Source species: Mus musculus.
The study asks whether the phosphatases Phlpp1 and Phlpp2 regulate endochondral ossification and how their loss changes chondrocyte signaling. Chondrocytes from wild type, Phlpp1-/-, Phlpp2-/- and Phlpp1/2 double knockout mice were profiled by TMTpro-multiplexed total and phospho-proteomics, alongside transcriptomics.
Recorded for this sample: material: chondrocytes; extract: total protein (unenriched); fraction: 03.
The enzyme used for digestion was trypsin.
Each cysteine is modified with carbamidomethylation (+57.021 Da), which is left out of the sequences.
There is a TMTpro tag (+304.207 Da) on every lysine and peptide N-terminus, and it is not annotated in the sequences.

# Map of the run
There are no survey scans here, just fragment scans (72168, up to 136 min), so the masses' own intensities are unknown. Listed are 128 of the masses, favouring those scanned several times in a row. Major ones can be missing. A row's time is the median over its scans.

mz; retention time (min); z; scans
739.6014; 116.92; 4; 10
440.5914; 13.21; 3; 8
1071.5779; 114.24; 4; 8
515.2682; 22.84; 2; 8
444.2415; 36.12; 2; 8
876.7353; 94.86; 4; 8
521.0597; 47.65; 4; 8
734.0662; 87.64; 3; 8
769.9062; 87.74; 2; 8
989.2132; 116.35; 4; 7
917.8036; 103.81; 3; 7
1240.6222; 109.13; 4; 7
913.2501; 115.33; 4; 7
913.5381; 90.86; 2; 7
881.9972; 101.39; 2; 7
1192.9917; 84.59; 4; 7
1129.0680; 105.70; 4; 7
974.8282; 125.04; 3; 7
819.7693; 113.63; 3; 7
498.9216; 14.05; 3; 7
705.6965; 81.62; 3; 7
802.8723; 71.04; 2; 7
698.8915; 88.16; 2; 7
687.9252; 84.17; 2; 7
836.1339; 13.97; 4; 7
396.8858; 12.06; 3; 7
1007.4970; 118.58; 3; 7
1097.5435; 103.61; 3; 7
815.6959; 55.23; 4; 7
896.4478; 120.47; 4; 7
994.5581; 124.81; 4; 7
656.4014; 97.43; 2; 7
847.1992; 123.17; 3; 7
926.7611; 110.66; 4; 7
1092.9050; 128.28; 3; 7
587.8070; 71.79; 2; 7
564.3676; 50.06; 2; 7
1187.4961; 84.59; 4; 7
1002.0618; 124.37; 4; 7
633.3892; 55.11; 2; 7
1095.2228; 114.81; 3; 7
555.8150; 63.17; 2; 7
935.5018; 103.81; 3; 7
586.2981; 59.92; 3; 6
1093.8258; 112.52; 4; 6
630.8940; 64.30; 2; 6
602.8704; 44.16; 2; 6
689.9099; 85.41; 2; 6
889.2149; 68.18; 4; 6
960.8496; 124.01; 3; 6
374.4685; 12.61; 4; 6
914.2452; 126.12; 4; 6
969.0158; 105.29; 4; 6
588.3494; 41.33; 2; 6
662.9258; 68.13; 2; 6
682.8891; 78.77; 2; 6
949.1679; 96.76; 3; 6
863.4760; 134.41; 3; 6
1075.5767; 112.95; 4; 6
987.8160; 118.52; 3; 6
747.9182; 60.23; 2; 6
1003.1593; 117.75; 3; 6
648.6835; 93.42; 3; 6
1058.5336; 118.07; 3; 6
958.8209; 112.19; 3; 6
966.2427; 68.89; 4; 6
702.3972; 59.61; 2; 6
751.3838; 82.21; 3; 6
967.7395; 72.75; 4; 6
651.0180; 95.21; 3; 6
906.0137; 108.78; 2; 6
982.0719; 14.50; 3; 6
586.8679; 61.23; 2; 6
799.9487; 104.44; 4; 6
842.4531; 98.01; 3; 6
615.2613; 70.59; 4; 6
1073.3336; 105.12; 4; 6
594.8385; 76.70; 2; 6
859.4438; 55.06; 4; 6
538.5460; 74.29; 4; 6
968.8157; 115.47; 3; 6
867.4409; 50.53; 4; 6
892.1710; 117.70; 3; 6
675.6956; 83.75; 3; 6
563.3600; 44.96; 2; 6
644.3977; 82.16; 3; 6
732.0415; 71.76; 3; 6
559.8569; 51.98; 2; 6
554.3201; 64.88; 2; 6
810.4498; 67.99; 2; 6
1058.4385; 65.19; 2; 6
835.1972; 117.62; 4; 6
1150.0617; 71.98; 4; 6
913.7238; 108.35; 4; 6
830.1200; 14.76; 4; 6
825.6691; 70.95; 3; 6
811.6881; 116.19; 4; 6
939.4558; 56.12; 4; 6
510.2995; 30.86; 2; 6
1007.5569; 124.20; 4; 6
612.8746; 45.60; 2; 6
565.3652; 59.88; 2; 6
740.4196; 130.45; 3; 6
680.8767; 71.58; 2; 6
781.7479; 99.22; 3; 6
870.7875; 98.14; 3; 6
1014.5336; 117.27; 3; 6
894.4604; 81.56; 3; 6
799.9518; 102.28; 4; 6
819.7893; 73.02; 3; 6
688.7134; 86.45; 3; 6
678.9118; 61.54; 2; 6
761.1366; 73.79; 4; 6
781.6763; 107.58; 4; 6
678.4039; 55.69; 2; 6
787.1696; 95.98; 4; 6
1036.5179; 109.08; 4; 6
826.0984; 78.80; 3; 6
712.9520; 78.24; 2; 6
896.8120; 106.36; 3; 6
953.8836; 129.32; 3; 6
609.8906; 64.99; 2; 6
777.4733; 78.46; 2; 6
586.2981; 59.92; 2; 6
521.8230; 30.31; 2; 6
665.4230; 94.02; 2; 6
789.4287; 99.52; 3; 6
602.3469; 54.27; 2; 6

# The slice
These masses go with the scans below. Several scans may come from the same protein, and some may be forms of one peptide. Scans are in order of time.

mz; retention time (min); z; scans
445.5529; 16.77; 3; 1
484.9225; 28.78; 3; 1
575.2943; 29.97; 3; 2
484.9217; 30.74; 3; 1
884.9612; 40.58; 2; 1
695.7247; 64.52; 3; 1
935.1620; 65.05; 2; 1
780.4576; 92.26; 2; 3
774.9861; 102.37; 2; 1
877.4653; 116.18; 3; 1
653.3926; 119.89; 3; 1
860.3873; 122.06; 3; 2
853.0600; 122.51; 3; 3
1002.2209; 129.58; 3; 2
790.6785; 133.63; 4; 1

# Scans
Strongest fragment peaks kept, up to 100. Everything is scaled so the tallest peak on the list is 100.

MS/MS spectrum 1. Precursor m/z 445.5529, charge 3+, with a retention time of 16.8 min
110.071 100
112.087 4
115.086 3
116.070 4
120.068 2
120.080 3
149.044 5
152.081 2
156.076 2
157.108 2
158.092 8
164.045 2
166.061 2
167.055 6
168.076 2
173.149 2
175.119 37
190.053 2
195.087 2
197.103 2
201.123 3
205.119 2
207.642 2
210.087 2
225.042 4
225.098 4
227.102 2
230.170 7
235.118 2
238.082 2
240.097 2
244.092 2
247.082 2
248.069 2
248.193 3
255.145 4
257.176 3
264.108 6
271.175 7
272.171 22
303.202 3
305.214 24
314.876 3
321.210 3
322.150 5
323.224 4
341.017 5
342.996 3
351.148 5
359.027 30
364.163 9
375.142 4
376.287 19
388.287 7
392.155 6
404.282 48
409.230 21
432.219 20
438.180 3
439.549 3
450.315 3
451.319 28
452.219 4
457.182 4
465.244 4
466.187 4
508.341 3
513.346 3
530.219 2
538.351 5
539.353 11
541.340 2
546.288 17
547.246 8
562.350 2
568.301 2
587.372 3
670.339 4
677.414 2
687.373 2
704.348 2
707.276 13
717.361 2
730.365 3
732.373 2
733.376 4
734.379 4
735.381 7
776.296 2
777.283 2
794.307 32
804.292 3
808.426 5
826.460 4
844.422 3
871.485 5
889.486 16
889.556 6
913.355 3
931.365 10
Fragment assignments: y1 +R = 175.119; y3 +QE = 432.219; y4 +D = 547.246; y5 +C = 707.276; y6 +S = 794.307; y7 +H = 931.365; y7++ = 466.187; b1 +V = 404.282; b2 +H = 541.340; b2++ = 271.175; b5++ +SCD = 452.219; y1-H2O = 157.108; y1-NH3 = 158.092; y4-NH3 = 530.219; y6-H2O = 776.296; y6-NH3 = 777.283; y7-H2O = 913.355; y7-H2O++ = 457.182; a1 = 376.287; a2 = 513.346; precursor-H2O+++ = 439.549; internal-HS-CO = 197.103; internal-HS = 225.098; internal-DQ = 244.092; internal-SC = 248.069; imm(H) = 110.071; imm(R-NH3) = 112.087; intact tag = 305.214
What it could be:
#1 VHSCDQER (confidence 0.99)
From: SPARC-related modular calcium-binding protein 1 (Smoc1, Q8BLY1)

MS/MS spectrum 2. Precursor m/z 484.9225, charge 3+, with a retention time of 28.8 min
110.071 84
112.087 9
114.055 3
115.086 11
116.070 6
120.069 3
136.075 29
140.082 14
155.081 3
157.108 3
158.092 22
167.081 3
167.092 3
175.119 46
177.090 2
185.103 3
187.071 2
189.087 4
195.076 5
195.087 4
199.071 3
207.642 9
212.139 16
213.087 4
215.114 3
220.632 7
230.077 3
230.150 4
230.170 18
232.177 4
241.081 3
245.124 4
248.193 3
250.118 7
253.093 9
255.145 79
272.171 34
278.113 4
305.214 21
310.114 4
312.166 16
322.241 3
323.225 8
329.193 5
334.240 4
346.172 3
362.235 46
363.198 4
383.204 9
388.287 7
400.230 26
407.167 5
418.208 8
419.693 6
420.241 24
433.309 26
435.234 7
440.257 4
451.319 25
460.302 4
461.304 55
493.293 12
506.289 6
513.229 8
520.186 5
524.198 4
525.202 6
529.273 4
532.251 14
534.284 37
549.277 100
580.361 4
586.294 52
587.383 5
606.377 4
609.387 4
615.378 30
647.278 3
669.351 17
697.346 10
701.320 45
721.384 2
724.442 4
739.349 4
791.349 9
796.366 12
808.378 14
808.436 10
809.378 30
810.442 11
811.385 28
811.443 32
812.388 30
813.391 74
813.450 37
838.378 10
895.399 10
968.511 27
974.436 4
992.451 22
Fragment assignments: y1 +R = 175.119; y2 +P = 272.171; y3 +G = 329.193; y4 +A = 400.230; y5 +E = 529.273; y6 +G = 586.294; y7 +N[Deamidated] = 701.320; y8 +H = 838.378; y8++ = 419.693; y9 +G = 895.399; y10 +P = 992.451; b1 +G = 362.235; b2 +V = 461.304; b4 +PG = 615.378; y1-H2O = 157.108; y1-NH3 = 158.092; y2-NH3 = 255.145; y3-NH3 = 312.166; y4-NH3 = 383.204; y10-H2O = 974.436; a1 = 334.240; a2 = 433.309; a4 = 587.383; internal-PG = 155.081; internal-GH-CO = 167.092; internal-GE = 187.071; internal-GH = 195.087; internal-HN[Deamidated] = 253.093; internal-GHN[Deamidated] = 310.114; internal-PGHN[Deamidated] = 407.167; imm(H) = 110.071; imm(R-NH3) = 112.087; intact tag = 305.214
What it could be:
#1 GVPGHN[Deamidated]GEAGPR (confidence 0.99)
From: Collagen alpha-1(X) chain (Col10a1, Q05306)

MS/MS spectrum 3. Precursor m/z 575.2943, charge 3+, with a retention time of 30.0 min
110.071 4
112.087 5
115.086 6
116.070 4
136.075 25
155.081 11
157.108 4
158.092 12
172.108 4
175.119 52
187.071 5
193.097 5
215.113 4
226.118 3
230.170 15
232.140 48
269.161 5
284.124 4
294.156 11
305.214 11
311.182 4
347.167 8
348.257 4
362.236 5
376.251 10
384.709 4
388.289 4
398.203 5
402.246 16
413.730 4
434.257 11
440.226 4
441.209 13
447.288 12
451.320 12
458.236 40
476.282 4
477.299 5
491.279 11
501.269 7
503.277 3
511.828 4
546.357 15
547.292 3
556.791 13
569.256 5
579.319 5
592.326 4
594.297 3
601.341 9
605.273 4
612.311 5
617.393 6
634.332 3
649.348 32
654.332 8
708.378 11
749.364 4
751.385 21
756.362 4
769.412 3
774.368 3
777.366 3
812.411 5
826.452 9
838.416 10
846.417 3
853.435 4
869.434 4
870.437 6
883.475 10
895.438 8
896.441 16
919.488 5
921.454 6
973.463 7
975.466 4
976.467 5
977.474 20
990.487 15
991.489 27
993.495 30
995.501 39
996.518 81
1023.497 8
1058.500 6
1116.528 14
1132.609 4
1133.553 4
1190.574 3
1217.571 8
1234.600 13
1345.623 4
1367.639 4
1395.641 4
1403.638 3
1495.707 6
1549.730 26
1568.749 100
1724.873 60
Fragment assignments: y1 +R = 175.119; y4 +PGE = 458.236; y7++ +PGR = 384.709; b1 +G = 362.236; b2 +E = 491.279; b3 +T = 592.326; b4 +G = 649.348; b5 +Y = 812.411; b6 +G = 869.434; y1-H2O = 157.108; y1-NH3 = 158.092; y4-H2O = 440.226; y4-NH3 = 441.209; y6-NH3 = 654.332; y7-NH3 = 751.385; y8-NH3 = 838.416; y9-NH3 = 895.438; y10-NH3 = 1058.500; y13-NH3 = 1345.623; internal-PGE = 284.124; internal-PGR = 311.182; internal-PGRPGE = 594.297; imm(R-NH3) = 112.087; imm(Y) = 136.075; intact tag = 305.214
What it could be:
#1 GETGYGSPGRPGER (confidence 0.98)
From: Collagen alpha-1(X) chain (Col10a1, Q05306)

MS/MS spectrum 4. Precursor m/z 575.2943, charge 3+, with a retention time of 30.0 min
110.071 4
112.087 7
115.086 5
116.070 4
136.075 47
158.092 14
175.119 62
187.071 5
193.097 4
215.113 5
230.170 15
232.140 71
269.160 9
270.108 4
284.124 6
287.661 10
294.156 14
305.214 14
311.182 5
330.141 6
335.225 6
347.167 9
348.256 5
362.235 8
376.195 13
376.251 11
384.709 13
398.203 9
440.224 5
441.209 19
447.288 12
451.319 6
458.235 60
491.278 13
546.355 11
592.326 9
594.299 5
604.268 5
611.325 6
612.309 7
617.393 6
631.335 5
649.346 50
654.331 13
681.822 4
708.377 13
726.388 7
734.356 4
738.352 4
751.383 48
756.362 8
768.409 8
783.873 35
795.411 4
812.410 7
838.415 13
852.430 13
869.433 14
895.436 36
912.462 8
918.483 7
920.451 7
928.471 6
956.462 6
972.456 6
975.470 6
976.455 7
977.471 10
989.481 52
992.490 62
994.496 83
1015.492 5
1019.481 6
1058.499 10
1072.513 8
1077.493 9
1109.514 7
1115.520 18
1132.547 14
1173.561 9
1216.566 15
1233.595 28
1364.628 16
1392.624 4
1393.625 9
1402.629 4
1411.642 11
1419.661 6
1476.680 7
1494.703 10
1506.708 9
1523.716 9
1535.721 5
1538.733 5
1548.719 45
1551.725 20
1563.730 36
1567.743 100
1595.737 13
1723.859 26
Same precursor as scan 3 and at about the same time. The peaks in common include scan 3's b2, b3, b4, b5, b6, y1, y4 and y7++.
Fragment assignments: y1 +R = 175.119; y4 +PGE = 458.235; y7 +PGR = 768.409; y7++ = 384.709; y9 +GS = 912.462; y11 +GY = 1132.547; y12 +T = 1233.595; y13++ +E = 681.822; b1 +G = 362.235; b2 +E = 491.278; b3 +T = 592.326; b4 +G = 649.346; b5 +Y = 812.410; b6 +G = 869.433; b7 +S = 956.462; y1-NH3 = 158.092; y4-H2O = 440.224; y4-NH3 = 441.209; y6-NH3 = 654.331; y7-NH3 = 751.383; y7-NH3++ = 376.195; y8-NH3 = 838.415; y9-NH3 = 895.436; y10-NH3 = 1058.499; y11-NH3 = 1115.520; y12-NH3 = 1216.566; b4-H2O = 631.335; a7 = 928.471; precursor = 1723.859; internal-PGE = 284.124; internal-PGR = 311.182; internal-PGRPGE = 594.299; imm(R-NH3) = 112.087; imm(Y) = 136.075; intact tag = 305.214
What it could be:
#1 GETGYGSPGRPGER (confidence 0.98)
From: Collagen alpha-1(X) chain (Col10a1, Q05306)
Looks chimeric with: AAVAGEDGR/2 at m/z 575.31, with y2 = 232.140; y3 = 347.167; b2 = 447.288; b3 = 546.355; y6 = 604.268; b4 = 617.393; b7 = 918.483

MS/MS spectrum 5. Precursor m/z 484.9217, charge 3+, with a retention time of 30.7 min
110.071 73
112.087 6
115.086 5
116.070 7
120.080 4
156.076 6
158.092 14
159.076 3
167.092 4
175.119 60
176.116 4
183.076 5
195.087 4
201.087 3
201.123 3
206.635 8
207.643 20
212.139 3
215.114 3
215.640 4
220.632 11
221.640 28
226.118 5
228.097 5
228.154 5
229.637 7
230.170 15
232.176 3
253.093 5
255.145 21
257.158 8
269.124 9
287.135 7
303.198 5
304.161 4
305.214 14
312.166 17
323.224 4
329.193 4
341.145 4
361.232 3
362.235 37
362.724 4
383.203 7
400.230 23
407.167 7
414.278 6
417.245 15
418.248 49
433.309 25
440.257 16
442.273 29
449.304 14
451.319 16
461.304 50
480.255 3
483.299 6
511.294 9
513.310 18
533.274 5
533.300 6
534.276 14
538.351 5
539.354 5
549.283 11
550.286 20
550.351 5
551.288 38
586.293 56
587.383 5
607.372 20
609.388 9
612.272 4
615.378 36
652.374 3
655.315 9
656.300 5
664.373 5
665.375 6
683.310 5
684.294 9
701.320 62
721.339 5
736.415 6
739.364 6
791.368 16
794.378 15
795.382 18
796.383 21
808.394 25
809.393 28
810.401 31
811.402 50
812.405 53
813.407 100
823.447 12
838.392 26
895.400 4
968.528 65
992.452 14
Same precursor as scan 2, but 2 min later. Recurring here: scan 2's b4, y1, y3, y4, y6, y7, y9 and y10.
Fragment assignments: y1 +R = 175.119; y3 +GP = 329.193; y4 +A = 400.230; y6 +GE = 586.293; y7 +N[Deamidated] = 701.320; y9 +GH = 895.400; y10 +P = 992.452; b1 +G = 362.235; b2 +V = 461.304; b4 +PG = 615.378; y1-NH3 = 158.092; y2-NH3 = 255.145; y3-NH3 = 312.166; y4-NH3 = 383.203; y7-H2O = 683.310; y7-NH3 = 684.294; a2 = 433.309; a4 = 587.383; internal-AGP = 226.118; internal-PGHN[Deamidated] = 407.167; imm(H) = 110.071; imm(R-NH3) = 112.087; intact tag = 305.214
What it could be:
#1 GVPGHN[Deamidated]GEAGPR (confidence 0.99)
From: Collagen alpha-1(X) chain (Col10a1, Q05306)

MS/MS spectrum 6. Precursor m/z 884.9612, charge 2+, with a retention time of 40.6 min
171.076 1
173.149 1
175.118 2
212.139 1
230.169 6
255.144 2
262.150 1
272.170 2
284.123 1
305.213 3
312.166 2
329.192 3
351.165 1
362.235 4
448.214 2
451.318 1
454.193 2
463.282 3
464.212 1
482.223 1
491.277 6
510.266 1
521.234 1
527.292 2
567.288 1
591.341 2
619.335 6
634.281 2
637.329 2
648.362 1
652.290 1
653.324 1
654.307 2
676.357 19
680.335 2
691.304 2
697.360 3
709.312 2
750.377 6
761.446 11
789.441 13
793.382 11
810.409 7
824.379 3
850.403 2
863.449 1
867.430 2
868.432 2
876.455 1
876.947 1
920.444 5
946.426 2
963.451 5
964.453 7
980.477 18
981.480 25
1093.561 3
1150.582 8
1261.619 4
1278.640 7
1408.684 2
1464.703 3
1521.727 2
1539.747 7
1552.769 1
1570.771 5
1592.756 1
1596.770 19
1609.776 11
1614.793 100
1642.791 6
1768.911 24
Fragment assignments: y1 +R = 175.118; y2 +P = 272.170; y3 +G = 329.192; y5 +PT = 527.292; y7 +P[Oxidation]G = 697.360; y8 +P[Oxidation] = 810.409; y9 +G = 867.430; y10 +P[Oxidation] = 980.477; y11 +I = 1093.561; y12 +G = 1150.582; y13 +Q = 1278.640; b1 +G = 362.235; b2 +E = 491.277; b3 +Q = 619.335; b4 +G = 676.357; b5 +I = 789.441; y2-NH3 = 255.144; y3-NH3 = 312.166; y5-NH3 = 510.266; y6-NH3 = 567.288; y7-NH3 = 680.335; y8-NH3 = 793.382; y9-NH3 = 850.403; y10-NH3 = 963.451; y13-NH3 = 1261.619; a2 = 463.282; a3 = 591.341; a4 = 648.362; a5 = 761.446; precursor = 1768.911; internal-P[Oxidation]GP[Oxidation] = 284.123; internal-P[Oxidation]GP[Oxidation]P[Oxidation]G = 454.193; internal-P[Oxidation]P[Oxidation]GPT = 482.223; intact tag = 305.213; y9 iso1 = 868.432
What it could be:
#1 GEQGIP[Oxidation]GP[Oxidation]P[Oxidation]GPTGPR (confidence 0.75)
#2 something else (confidence 0.25)
From: Collagen alpha-1(X) chain (Col10a1, Q05306), if the peptide is right

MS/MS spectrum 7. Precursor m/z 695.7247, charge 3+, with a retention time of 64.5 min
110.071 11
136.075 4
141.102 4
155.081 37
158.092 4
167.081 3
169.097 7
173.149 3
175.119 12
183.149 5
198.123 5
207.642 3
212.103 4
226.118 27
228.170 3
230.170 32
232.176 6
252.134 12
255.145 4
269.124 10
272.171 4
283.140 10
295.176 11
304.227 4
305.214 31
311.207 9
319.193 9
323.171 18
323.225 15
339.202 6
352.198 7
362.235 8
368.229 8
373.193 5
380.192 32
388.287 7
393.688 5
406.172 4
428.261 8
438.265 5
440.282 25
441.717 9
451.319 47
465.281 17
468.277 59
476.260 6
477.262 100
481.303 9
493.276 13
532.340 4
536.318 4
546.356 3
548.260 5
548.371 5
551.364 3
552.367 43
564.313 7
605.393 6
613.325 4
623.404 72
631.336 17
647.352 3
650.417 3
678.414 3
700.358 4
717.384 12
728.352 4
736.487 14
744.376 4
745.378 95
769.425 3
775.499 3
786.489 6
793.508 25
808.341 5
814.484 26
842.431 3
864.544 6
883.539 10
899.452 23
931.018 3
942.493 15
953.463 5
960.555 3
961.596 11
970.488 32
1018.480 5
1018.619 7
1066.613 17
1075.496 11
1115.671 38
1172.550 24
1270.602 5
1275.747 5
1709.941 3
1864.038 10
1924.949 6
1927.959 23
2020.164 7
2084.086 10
Fragment assignments: y1 +K = 451.319; y2 +T = 552.367; y3 +A = 623.404; y4 +I = 736.487; y5 +G = 793.508; y6 +A = 864.544; y7 +P = 961.596; y7++ = 481.303; y8 +G = 1018.619; y9 +P = 1115.671; b1 +G = 362.235; b2 +D = 477.262; b4 +PG = 631.336; b5 +N = 745.378; b6 +P = 842.431; b7 +G = 899.452; b8 +A = 970.488; y3-H2O = 605.393; y5-H2O = 775.499; b4-H2O = 613.325; b5-NH3 = 728.352; b8-NH3 = 953.463; a5 = 717.384; a8 = 942.493; internal-AP-CO = 141.102; internal-PG = 155.081; internal-AP = 169.097; internal-NP = 212.103; internal-PGA = 226.118; internal-PGP = 252.134; internal-PGN = 269.124; internal-GAPG = 283.140; internal-PGAP = 323.171; internal-PAGI = 339.202; internal-PGAPG = 380.192; internal-PGPAGI = 493.276; intact tag = 305.214
What it could be:
#1 GDPGNPGAPGPAGIATK (confidence 0.99)
From: Collagen alpha-1(X) chain (Col10a1, Q05306)

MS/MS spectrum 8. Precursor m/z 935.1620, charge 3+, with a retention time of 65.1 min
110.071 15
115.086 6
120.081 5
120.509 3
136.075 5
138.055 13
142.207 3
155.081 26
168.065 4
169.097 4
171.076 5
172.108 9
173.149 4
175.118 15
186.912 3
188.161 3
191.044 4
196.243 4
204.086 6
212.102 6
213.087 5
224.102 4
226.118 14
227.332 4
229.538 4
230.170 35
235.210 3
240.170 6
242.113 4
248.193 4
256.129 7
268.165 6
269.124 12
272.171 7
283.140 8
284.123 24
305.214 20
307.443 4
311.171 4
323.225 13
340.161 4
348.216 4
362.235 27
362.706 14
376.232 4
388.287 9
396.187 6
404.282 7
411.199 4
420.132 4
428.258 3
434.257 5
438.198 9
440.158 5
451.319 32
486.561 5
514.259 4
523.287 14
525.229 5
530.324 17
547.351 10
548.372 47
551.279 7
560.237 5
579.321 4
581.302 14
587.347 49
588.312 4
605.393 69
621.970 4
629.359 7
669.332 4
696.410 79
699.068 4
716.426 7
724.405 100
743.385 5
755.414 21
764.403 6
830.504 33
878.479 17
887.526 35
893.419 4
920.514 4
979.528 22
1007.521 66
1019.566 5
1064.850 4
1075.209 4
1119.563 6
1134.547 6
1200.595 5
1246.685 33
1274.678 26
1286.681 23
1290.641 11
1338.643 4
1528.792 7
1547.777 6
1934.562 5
Fragment assignments: y1 +K = 451.319; y2 +P = 548.372; y3 +G = 605.393; y5 +PQ = 830.504; y6 +G = 887.526; y10 = 1286.681; y13++ +PGS = 764.403; b1 +G = 362.235; b3 +PA = 530.324; b4 +G = 587.347; b5 +H = 724.405; b5++ = 362.706; b7 +PG = 878.479; b8 +E = 1007.521; b10++ +PG = 581.302; b11 +L = 1274.678; y4-NH3 = 716.426; a5 = 696.410; a8 = 979.528; a11 = 1246.685; internal-PG = 155.081; internal-PA = 169.097; internal-PGS-H2O = 224.102; internal-PQ = 226.118; internal-PGS = 242.113; internal-PGL = 268.165; internal-PGN = 269.124; internal-GPQ = 283.140; internal-PGE = 284.123; internal-GPQG = 340.161; internal-PGSPG = 396.187; internal-PGEPG = 438.198; internal-PGEPGL = 551.279; imm(H) = 110.071; intact tag = 305.214
What it could be:
#1 GPAGHPGEPGLPGSPGNMGPQGPK selected as M+2 (confidence 0.99)
From: Collagen alpha-1(X) chain (Col10a1, Q05306)

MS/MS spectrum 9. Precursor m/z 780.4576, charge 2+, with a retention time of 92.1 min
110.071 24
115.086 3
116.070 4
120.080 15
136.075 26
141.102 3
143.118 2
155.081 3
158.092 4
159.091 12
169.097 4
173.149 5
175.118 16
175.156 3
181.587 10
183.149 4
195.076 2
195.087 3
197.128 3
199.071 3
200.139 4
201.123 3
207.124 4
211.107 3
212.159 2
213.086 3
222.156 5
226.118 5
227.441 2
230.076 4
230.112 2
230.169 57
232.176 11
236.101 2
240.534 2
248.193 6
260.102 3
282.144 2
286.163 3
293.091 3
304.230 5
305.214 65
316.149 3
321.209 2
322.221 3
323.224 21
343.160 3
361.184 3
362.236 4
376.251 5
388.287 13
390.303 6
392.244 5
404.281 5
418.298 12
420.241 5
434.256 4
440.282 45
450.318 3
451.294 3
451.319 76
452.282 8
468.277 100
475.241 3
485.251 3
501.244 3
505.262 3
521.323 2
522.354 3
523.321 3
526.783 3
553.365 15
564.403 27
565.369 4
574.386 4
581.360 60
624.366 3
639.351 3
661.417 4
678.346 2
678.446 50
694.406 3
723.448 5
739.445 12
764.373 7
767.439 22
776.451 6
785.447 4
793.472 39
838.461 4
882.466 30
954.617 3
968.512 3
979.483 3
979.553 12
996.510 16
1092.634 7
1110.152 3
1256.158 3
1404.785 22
Fragment assignments: y1 +K = 451.319; y2 +I = 564.403; y3 +N = 678.446; y4 +N[Deamidated] = 793.472; y5 +W = 979.553; y6 +L = 1092.634; b1 +Y = 468.277; b2 +L = 581.360; b3 +W = 767.439; b4 +N[Deamidated] = 882.466; b5 +N = 996.510; y3-NH3 = 661.417; y4-NH3 = 776.451; b5-NH3 = 979.483; a1 = 440.282; a2 = 553.365; a3 = 739.445; a5 = 968.512; internal-N[Deamidated]N = 230.076; internal-N[Deamidated]NI = 343.160; imm(Y) = 136.075; imm(W) = 159.091; intact tag = 305.214
What it could be:
#1 YLWN[Deamidated]NIK (confidence 0.99)
From: Calpain small subunit 1 (Capns1, O88456) (or a close relative)

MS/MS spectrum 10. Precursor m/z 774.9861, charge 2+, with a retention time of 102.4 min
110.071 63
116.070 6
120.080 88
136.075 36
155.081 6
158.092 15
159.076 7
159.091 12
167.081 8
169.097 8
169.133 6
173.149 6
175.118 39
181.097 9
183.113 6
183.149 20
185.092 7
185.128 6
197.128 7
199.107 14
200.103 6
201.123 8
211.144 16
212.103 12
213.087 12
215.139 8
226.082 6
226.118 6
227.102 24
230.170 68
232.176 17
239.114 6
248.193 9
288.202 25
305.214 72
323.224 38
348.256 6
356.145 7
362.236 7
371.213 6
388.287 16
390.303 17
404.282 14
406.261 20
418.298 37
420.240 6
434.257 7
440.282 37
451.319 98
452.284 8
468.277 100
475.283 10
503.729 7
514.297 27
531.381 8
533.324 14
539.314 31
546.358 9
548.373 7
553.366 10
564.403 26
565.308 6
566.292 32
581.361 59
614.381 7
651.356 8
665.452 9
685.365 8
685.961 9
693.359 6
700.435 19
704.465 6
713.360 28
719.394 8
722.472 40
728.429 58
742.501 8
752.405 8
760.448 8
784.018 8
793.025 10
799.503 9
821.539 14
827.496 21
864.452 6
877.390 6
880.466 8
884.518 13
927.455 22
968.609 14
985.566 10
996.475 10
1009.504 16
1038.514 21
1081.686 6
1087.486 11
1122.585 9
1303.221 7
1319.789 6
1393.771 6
Fragment assignments: y1 +K = 451.319; y2 +L = 564.403; y3 +T = 665.452; y4 +G = 722.472; y5 +V = 821.539; y6 +F = 968.609; y7 +I = 1081.686; b1 +Y = 468.277; b2 +I = 581.361; b3 +F = 728.429; b4 +V = 827.496; b5 +G = 884.518; b6 +T = 985.566; y4-H2O = 704.465; a1 = 440.282; a2 = 553.366; a3 = 700.435; a4 = 799.503; imm(F) = 120.080; imm(Y) = 136.075; intact tag = 305.214
What it could be:
#1 YIFVGTLK (confidence 0.99)
From: OTU domain-containing protein 7B (Otud7b, B2RUR8)
Looks chimeric with: TCFVDCLIEQTHPEIR/3 at m/z 774.72, with y1 = 175.118; y2 = 288.202; y4 = 514.297; b2 = 566.292; y5 = 651.356; b3 = 713.360; y6 = 752.405; y7 = 880.466; b5 = 927.455; y8 = 1009.504; b6 = 1087.486; y9 = 1122.585

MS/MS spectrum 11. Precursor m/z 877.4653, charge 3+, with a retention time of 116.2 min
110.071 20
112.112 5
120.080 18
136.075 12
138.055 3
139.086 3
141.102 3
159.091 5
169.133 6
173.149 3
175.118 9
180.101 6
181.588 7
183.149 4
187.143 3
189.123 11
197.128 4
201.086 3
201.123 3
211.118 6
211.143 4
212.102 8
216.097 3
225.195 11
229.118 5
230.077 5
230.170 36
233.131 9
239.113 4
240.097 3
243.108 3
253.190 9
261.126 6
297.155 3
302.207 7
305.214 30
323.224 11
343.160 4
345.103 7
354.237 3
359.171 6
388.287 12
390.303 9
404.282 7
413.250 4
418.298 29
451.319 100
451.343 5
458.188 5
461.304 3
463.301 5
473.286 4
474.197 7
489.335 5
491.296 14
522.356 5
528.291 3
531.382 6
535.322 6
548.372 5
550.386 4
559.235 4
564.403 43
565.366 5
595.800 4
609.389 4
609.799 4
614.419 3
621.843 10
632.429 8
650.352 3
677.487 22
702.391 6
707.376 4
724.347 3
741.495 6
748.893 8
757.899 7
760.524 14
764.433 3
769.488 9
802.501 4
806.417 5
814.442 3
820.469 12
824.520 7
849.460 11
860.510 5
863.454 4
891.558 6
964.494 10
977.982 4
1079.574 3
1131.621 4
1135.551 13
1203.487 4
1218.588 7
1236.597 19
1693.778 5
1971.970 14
Fragment assignments: y1 +K = 451.319; y2 +V = 550.386; b1 +L = 418.298; b2 +A = 489.335; b6 = 863.454; a1 = 390.303; imm(F) = 120.080; imm(Y) = 136.075; intact tag = 305.214
What it could be:
#1 LAMAGDTFTAEYVEFEVK selected as M+1 (confidence 0.45)
#2 something else (confidence 0.55)
From: Serine/threonine-protein kinase mTOR (Mtor, Q9JLN9), if the peptide is right

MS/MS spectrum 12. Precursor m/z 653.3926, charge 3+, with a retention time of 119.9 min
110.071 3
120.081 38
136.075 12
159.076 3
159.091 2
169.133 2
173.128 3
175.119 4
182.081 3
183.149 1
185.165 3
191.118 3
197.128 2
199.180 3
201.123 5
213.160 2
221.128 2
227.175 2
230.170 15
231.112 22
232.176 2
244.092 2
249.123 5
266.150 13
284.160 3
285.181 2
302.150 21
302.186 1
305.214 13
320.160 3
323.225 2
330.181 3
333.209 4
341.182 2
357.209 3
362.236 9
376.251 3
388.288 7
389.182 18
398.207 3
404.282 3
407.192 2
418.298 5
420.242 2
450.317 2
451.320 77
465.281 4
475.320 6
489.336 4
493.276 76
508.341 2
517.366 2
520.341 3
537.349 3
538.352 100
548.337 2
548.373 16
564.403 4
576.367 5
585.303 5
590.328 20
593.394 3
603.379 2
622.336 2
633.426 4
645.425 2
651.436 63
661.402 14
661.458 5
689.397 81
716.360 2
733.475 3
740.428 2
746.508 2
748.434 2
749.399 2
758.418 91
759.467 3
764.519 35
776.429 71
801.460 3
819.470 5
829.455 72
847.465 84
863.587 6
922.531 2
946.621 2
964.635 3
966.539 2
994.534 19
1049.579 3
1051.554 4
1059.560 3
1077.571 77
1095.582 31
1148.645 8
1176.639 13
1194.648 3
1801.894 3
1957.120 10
Fragment assignments: y1 +K = 451.320; y2 +S = 538.352; y3 +L = 651.436; y4 +I = 764.519; y5 +V = 863.587; y6 +T = 964.635; b1 +G = 362.236; b2 +M = 493.276; b3 +P = 590.328; b4 +V = 689.397; b5 +S = 776.429; b6 +A = 847.465; b7 +F = 994.534; b8 +T = 1095.582; b9 +V = 1194.648; y2-H2O = 520.341; y3-H2O = 633.426; y4-H2O = 746.508; y6-H2O = 946.621; b5-H2O = 758.418; b6-H2O = 829.455; b8-H2O = 1077.571; b9-H2O = 1176.639; a2 = 465.281; a4 = 661.402; a5 = 748.434; a6 = 819.470; a7 = 966.539; internal-SA = 159.076; internal-PV-CO = 169.133; internal-TV-CO = 173.128; internal-VI-CO = 185.165; internal-PV = 197.128; internal-IL-CO = 199.180; internal-TV = 201.123; internal-VI = 213.160; internal-FT-CO = 221.128; internal-IL = 227.175; internal-FT-H2O = 231.112; internal-FT = 249.123; internal-PVS-H2O = 266.150; internal-PVS = 284.160; internal-AFT-H2O = 302.150; internal-AFT = 320.160; internal-SAFT = 407.192; imm(F) = 120.081; intact tag = 305.214
What it could be:
#1 GMPVSAFTVILSK (confidence 0.99)
From: Collagen alpha-1(X) chain (Col10a1, Q05306)

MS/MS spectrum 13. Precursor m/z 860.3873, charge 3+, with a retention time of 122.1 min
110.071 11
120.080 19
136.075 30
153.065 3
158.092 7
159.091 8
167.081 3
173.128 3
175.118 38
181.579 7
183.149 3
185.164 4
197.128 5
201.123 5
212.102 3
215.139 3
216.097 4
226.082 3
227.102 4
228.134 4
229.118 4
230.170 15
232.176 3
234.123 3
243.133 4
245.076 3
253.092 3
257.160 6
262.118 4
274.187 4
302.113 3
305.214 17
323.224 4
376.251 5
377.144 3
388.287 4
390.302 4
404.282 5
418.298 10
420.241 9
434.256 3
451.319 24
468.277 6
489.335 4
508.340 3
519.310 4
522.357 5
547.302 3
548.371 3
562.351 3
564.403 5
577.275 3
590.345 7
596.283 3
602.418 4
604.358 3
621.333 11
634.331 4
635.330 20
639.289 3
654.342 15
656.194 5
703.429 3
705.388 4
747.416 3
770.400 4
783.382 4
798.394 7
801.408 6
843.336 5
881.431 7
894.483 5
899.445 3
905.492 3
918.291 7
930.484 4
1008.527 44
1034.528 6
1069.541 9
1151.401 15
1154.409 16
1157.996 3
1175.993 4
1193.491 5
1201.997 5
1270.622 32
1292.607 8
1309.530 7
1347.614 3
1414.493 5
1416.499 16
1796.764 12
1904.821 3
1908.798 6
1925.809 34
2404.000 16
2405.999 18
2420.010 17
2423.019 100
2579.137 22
Fragment assignments: y1 +R = 175.118; y2 +V = 274.187; y4 +CL = 547.302; y5 +S = 634.331; y6 +I = 747.416; y7 +F = 894.483; y8 +N = 1008.527; y10 +FD = 1270.622; y15 = 1796.764; y16 +E = 1925.809; b1 +Y = 468.277; b3 +AD = 654.342; b4 +E = 783.382; b9 = 1309.530; y1-NH3 = 158.092; y2-NH3 = 257.160; y16-NH3 = 1908.798; precursor = 2579.137; internal-FDN = 377.144; imm(F) = 120.080; imm(Y) = 136.075; intact tag = 305.214
What it could be:
#1 YADESGNMDFDNFISCLVR and a sodium ion in place of a proton (+21.982 Da), position not fixed by the fragments (confidence 0.90)
From: Calpain small subunit 1 (Capns1, O88456)

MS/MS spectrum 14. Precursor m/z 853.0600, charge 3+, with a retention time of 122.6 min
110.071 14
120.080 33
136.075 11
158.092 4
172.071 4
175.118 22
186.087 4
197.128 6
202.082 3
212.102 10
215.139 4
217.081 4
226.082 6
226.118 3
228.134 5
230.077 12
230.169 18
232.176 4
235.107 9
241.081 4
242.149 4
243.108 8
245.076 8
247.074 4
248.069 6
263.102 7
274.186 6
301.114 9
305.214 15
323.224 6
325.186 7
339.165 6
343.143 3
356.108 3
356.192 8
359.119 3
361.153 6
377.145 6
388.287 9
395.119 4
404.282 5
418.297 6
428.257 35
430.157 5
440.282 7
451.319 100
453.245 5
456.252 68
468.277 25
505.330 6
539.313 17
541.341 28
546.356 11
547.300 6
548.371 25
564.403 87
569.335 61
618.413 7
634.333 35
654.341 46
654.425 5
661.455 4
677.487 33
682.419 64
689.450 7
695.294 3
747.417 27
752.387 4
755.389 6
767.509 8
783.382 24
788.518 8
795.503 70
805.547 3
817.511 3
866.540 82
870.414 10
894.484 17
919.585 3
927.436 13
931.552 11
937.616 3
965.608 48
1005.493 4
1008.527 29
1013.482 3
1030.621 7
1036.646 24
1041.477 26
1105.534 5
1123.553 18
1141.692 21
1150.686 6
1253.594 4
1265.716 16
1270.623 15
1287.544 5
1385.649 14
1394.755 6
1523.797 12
Compared with scan 13, the neutral mass is about 21.98 Da lighter. Shared peaks include that scan's y1, y2, y4, y5, y6, y7, y8 and y10. Moved by the same mass: that scan's b9 to 1287.544.
Fragment assignments: y1 +R = 175.118; y2 +V = 274.186; y4 +CL = 547.300; y5 +S = 634.333; y6 +I = 747.417; y7 +F = 894.484; y8 +N = 1008.527; y9 +D = 1123.553; y10 +F = 1270.623; y11 +D = 1385.649; b1 +Y = 468.277; b2 +A = 539.313; b3 +D = 654.341; b4 +E = 783.382; b5 +S = 870.414; b6 +G = 927.436; b7 +N = 1041.477; b9 +MD = 1287.544; y1-NH3 = 158.092; y9-H2O = 1105.534; y10-NH3 = 1253.594; a1 = 440.282; a4 = 755.389; a7 = 1013.482; internal-ISC-H2O = 343.143; internal-ISC = 361.153; internal-FDN = 377.145; imm(F) = 120.080; imm(Y) = 136.075; intact tag = 305.214
What it could be:
#1 YADESGNMDFDNFISCLVR (confidence 0.99)
From: Calpain small subunit 1 (Capns1, O88456)

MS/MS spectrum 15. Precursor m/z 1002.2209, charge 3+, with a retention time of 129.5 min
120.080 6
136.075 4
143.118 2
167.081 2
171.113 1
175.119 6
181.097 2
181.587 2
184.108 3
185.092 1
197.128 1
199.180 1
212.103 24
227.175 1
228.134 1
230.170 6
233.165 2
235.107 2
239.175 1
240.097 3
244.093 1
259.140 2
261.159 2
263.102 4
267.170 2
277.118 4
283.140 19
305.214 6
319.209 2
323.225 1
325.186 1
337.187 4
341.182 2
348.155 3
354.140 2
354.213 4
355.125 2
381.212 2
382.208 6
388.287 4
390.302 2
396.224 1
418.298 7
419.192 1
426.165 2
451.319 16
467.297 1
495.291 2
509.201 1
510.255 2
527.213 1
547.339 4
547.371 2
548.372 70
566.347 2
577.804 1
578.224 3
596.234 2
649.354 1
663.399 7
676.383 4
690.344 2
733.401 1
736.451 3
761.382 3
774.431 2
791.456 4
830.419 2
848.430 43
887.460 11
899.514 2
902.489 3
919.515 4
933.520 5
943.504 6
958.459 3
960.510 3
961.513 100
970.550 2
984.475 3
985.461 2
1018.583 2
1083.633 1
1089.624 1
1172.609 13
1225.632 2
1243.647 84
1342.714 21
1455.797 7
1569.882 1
Fragment assignments: y1 +K = 451.319; y2 +P = 548.372; y3 +D = 663.399; y4 +Q = 791.456; y5 +Q = 919.515; y6 +V = 1018.583; y7 +A = 1089.624; b1 +L = 418.298; b2 +E = 547.339; b3 +E = 676.383; b4 +G = 733.401; b5 +D = 848.430; b6 +L = 961.513; b8 +PN = 1172.609; b9 +A = 1243.647; b10 +V = 1342.714; b11 +L = 1455.797; y4-NH3 = 774.431; y5-NH3 = 902.489; b5-H2O = 830.419; b6-H2O = 943.504; b9-H2O = 1225.632; a1 = 390.302; a6 = 933.520; internal-AV-CO = 143.118; internal-AV = 171.113; internal-PN-CO = 184.108; internal-LL-CO = 199.180; internal-PN = 212.103; internal-LL = 227.175; internal-VQ = 228.134; internal-LF-CO = 233.165; internal-QD = 244.093; internal-LF = 261.159; internal-FE = 277.118; internal-PNA = 283.140; internal-LPN = 325.186; internal-FEA = 348.155; internal-PNAV = 382.208; internal-LPNA = 396.224; internal-FEAA = 419.192; internal-PNAVL = 495.291; imm(F) = 120.080; intact tag = 305.214
What it could be:
#1 LEEGDLPNAVLLFEAAVQQDPK (confidence 0.99)
From: Peroxisomal targeting signal 1 receptor (Pex5, O09012)

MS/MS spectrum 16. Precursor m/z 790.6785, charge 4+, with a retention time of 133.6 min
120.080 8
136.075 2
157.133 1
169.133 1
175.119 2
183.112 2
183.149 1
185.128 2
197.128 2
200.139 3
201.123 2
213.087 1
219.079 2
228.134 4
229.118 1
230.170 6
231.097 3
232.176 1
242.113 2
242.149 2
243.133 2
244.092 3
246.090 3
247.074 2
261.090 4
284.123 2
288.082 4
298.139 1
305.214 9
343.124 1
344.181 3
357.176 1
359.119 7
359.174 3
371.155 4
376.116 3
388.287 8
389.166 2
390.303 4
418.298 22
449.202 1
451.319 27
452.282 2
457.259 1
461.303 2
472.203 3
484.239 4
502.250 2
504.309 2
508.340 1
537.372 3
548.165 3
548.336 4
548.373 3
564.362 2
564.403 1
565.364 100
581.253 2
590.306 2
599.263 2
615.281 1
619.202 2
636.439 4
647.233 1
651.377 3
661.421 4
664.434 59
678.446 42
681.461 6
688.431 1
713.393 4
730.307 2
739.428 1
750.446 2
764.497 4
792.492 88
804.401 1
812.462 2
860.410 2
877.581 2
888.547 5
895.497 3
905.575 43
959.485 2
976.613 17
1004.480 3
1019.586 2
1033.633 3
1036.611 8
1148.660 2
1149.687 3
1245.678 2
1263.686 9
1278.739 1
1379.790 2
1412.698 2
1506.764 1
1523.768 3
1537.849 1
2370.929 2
Fragment assignments: y1 +K = 451.319; y3 +LN = 678.446; y6 +MNI = 1036.611; y7 +L = 1149.687; y8 +E = 1278.739; y9 +T = 1379.790; y11 +SA = 1537.849; b1 +L = 418.298; b2 +F = 565.364; b3 +V = 664.434; b4 +Q = 792.492; b5 +L = 905.575; b6 +A = 976.613; b7 +G = 1033.633; b8 +D = 1148.660; b9 +D = 1263.686; b11 +ME = 1523.768; y2-NH3 = 548.336; y3-NH3 = 661.421; y6-NH3 = 1019.586; b5-NH3 = 888.547; b9-H2O = 1245.678; a1 = 390.303; a2 = 537.372; a3 = 636.439; a4 = 764.497; a5 = 877.581; internal-LA-CO = 157.133; internal-LA = 185.128; internal-VQ-CO = 200.139; internal-EV-CO = 201.123; internal-TE-H2O = 213.087; internal-DM-CO = 219.079; internal-VQ = 228.134; internal-EV = 229.118; internal-TE = 231.097; internal-QL = 242.149; internal-EL = 243.133; internal-AGD = 244.092; internal-MN = 246.090; internal-DM = 247.074; internal-ME = 261.090; internal-GDD = 288.082; internal-TEL = 344.181; internal-LAGD = 357.176; internal-AGDD = 359.119; internal-LMN = 359.174; internal-DME = 376.116; internal-SATE = 389.166; imm(F) = 120.080; intact tag = 305.214
What it could be:
#1 LFVQLAGDDMEVSATELMNILNK (confidence 0.99)
From: Calpain small subunit 1 (Capns1, O88456)

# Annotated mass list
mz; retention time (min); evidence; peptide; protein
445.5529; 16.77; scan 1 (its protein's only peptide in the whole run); VHSCDQER; Smoc1 (rests on one peptide)
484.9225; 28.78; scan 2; GVPGHN[Deamidated]GEAGPR; Col10a1
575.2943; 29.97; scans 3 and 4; GETGYGSPGRPGER; Col10a1
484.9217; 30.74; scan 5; GVPGHN[Deamidated]GEAGPR; Col10a1
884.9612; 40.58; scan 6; GEQGIP[Oxidation]GP[Oxidation]P[Oxidation]GPTGPR (uncertain); Col10a1, if the peptide is right
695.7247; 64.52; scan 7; GDPGNPGAPGPAGIATK; Col10a1
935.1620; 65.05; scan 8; GPAGHPGEPGLPGSPGNMGPQGPK selected as M+2; Col10a1
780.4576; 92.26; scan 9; YLWN[Deamidated]NIK; Capns1 (or a close relative)
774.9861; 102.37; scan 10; YIFVGTLK; Otud7b
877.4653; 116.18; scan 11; LAMAGDTFTAEYVEFEVK selected as M+1 (only a guess); Mtor, if the peptide is right
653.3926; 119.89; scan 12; GMPVSAFTVILSK; Col10a1
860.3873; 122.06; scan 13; YADESGNMDFDNFISCLVR, carrying a sodium ion in place of a proton (+21.982 Da) at an undetermined site; Capns1
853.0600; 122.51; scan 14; YADESGNMDFDNFISCLVR; Capns1
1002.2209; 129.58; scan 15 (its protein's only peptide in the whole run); LEEGDLPNAVLLFEAAVQQDPK; Pex5 (rests on one peptide)
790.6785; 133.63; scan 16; LFVQLAGDDMEVSATELMNILNK; Capns1

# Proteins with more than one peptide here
- Scans 2, 3, 4, 5, 7, 8 and 12: 5 peptides of Collagen alpha-1(X) chain (Col10a1, Q05306). These scans cover residues 189-202, 326-349, 431-442, 467-483 and 548-560 of its 680 residues. Scan 6 may belong here too.
- Scans 9, 13, 14 and 16: 3 peptides of Calpain small subunit 1 (Capns1, O88456). These scans cover residues 104-126, 166-172 and 217-235 of its 268 residues. 1 of the peptides could also come from a close relative.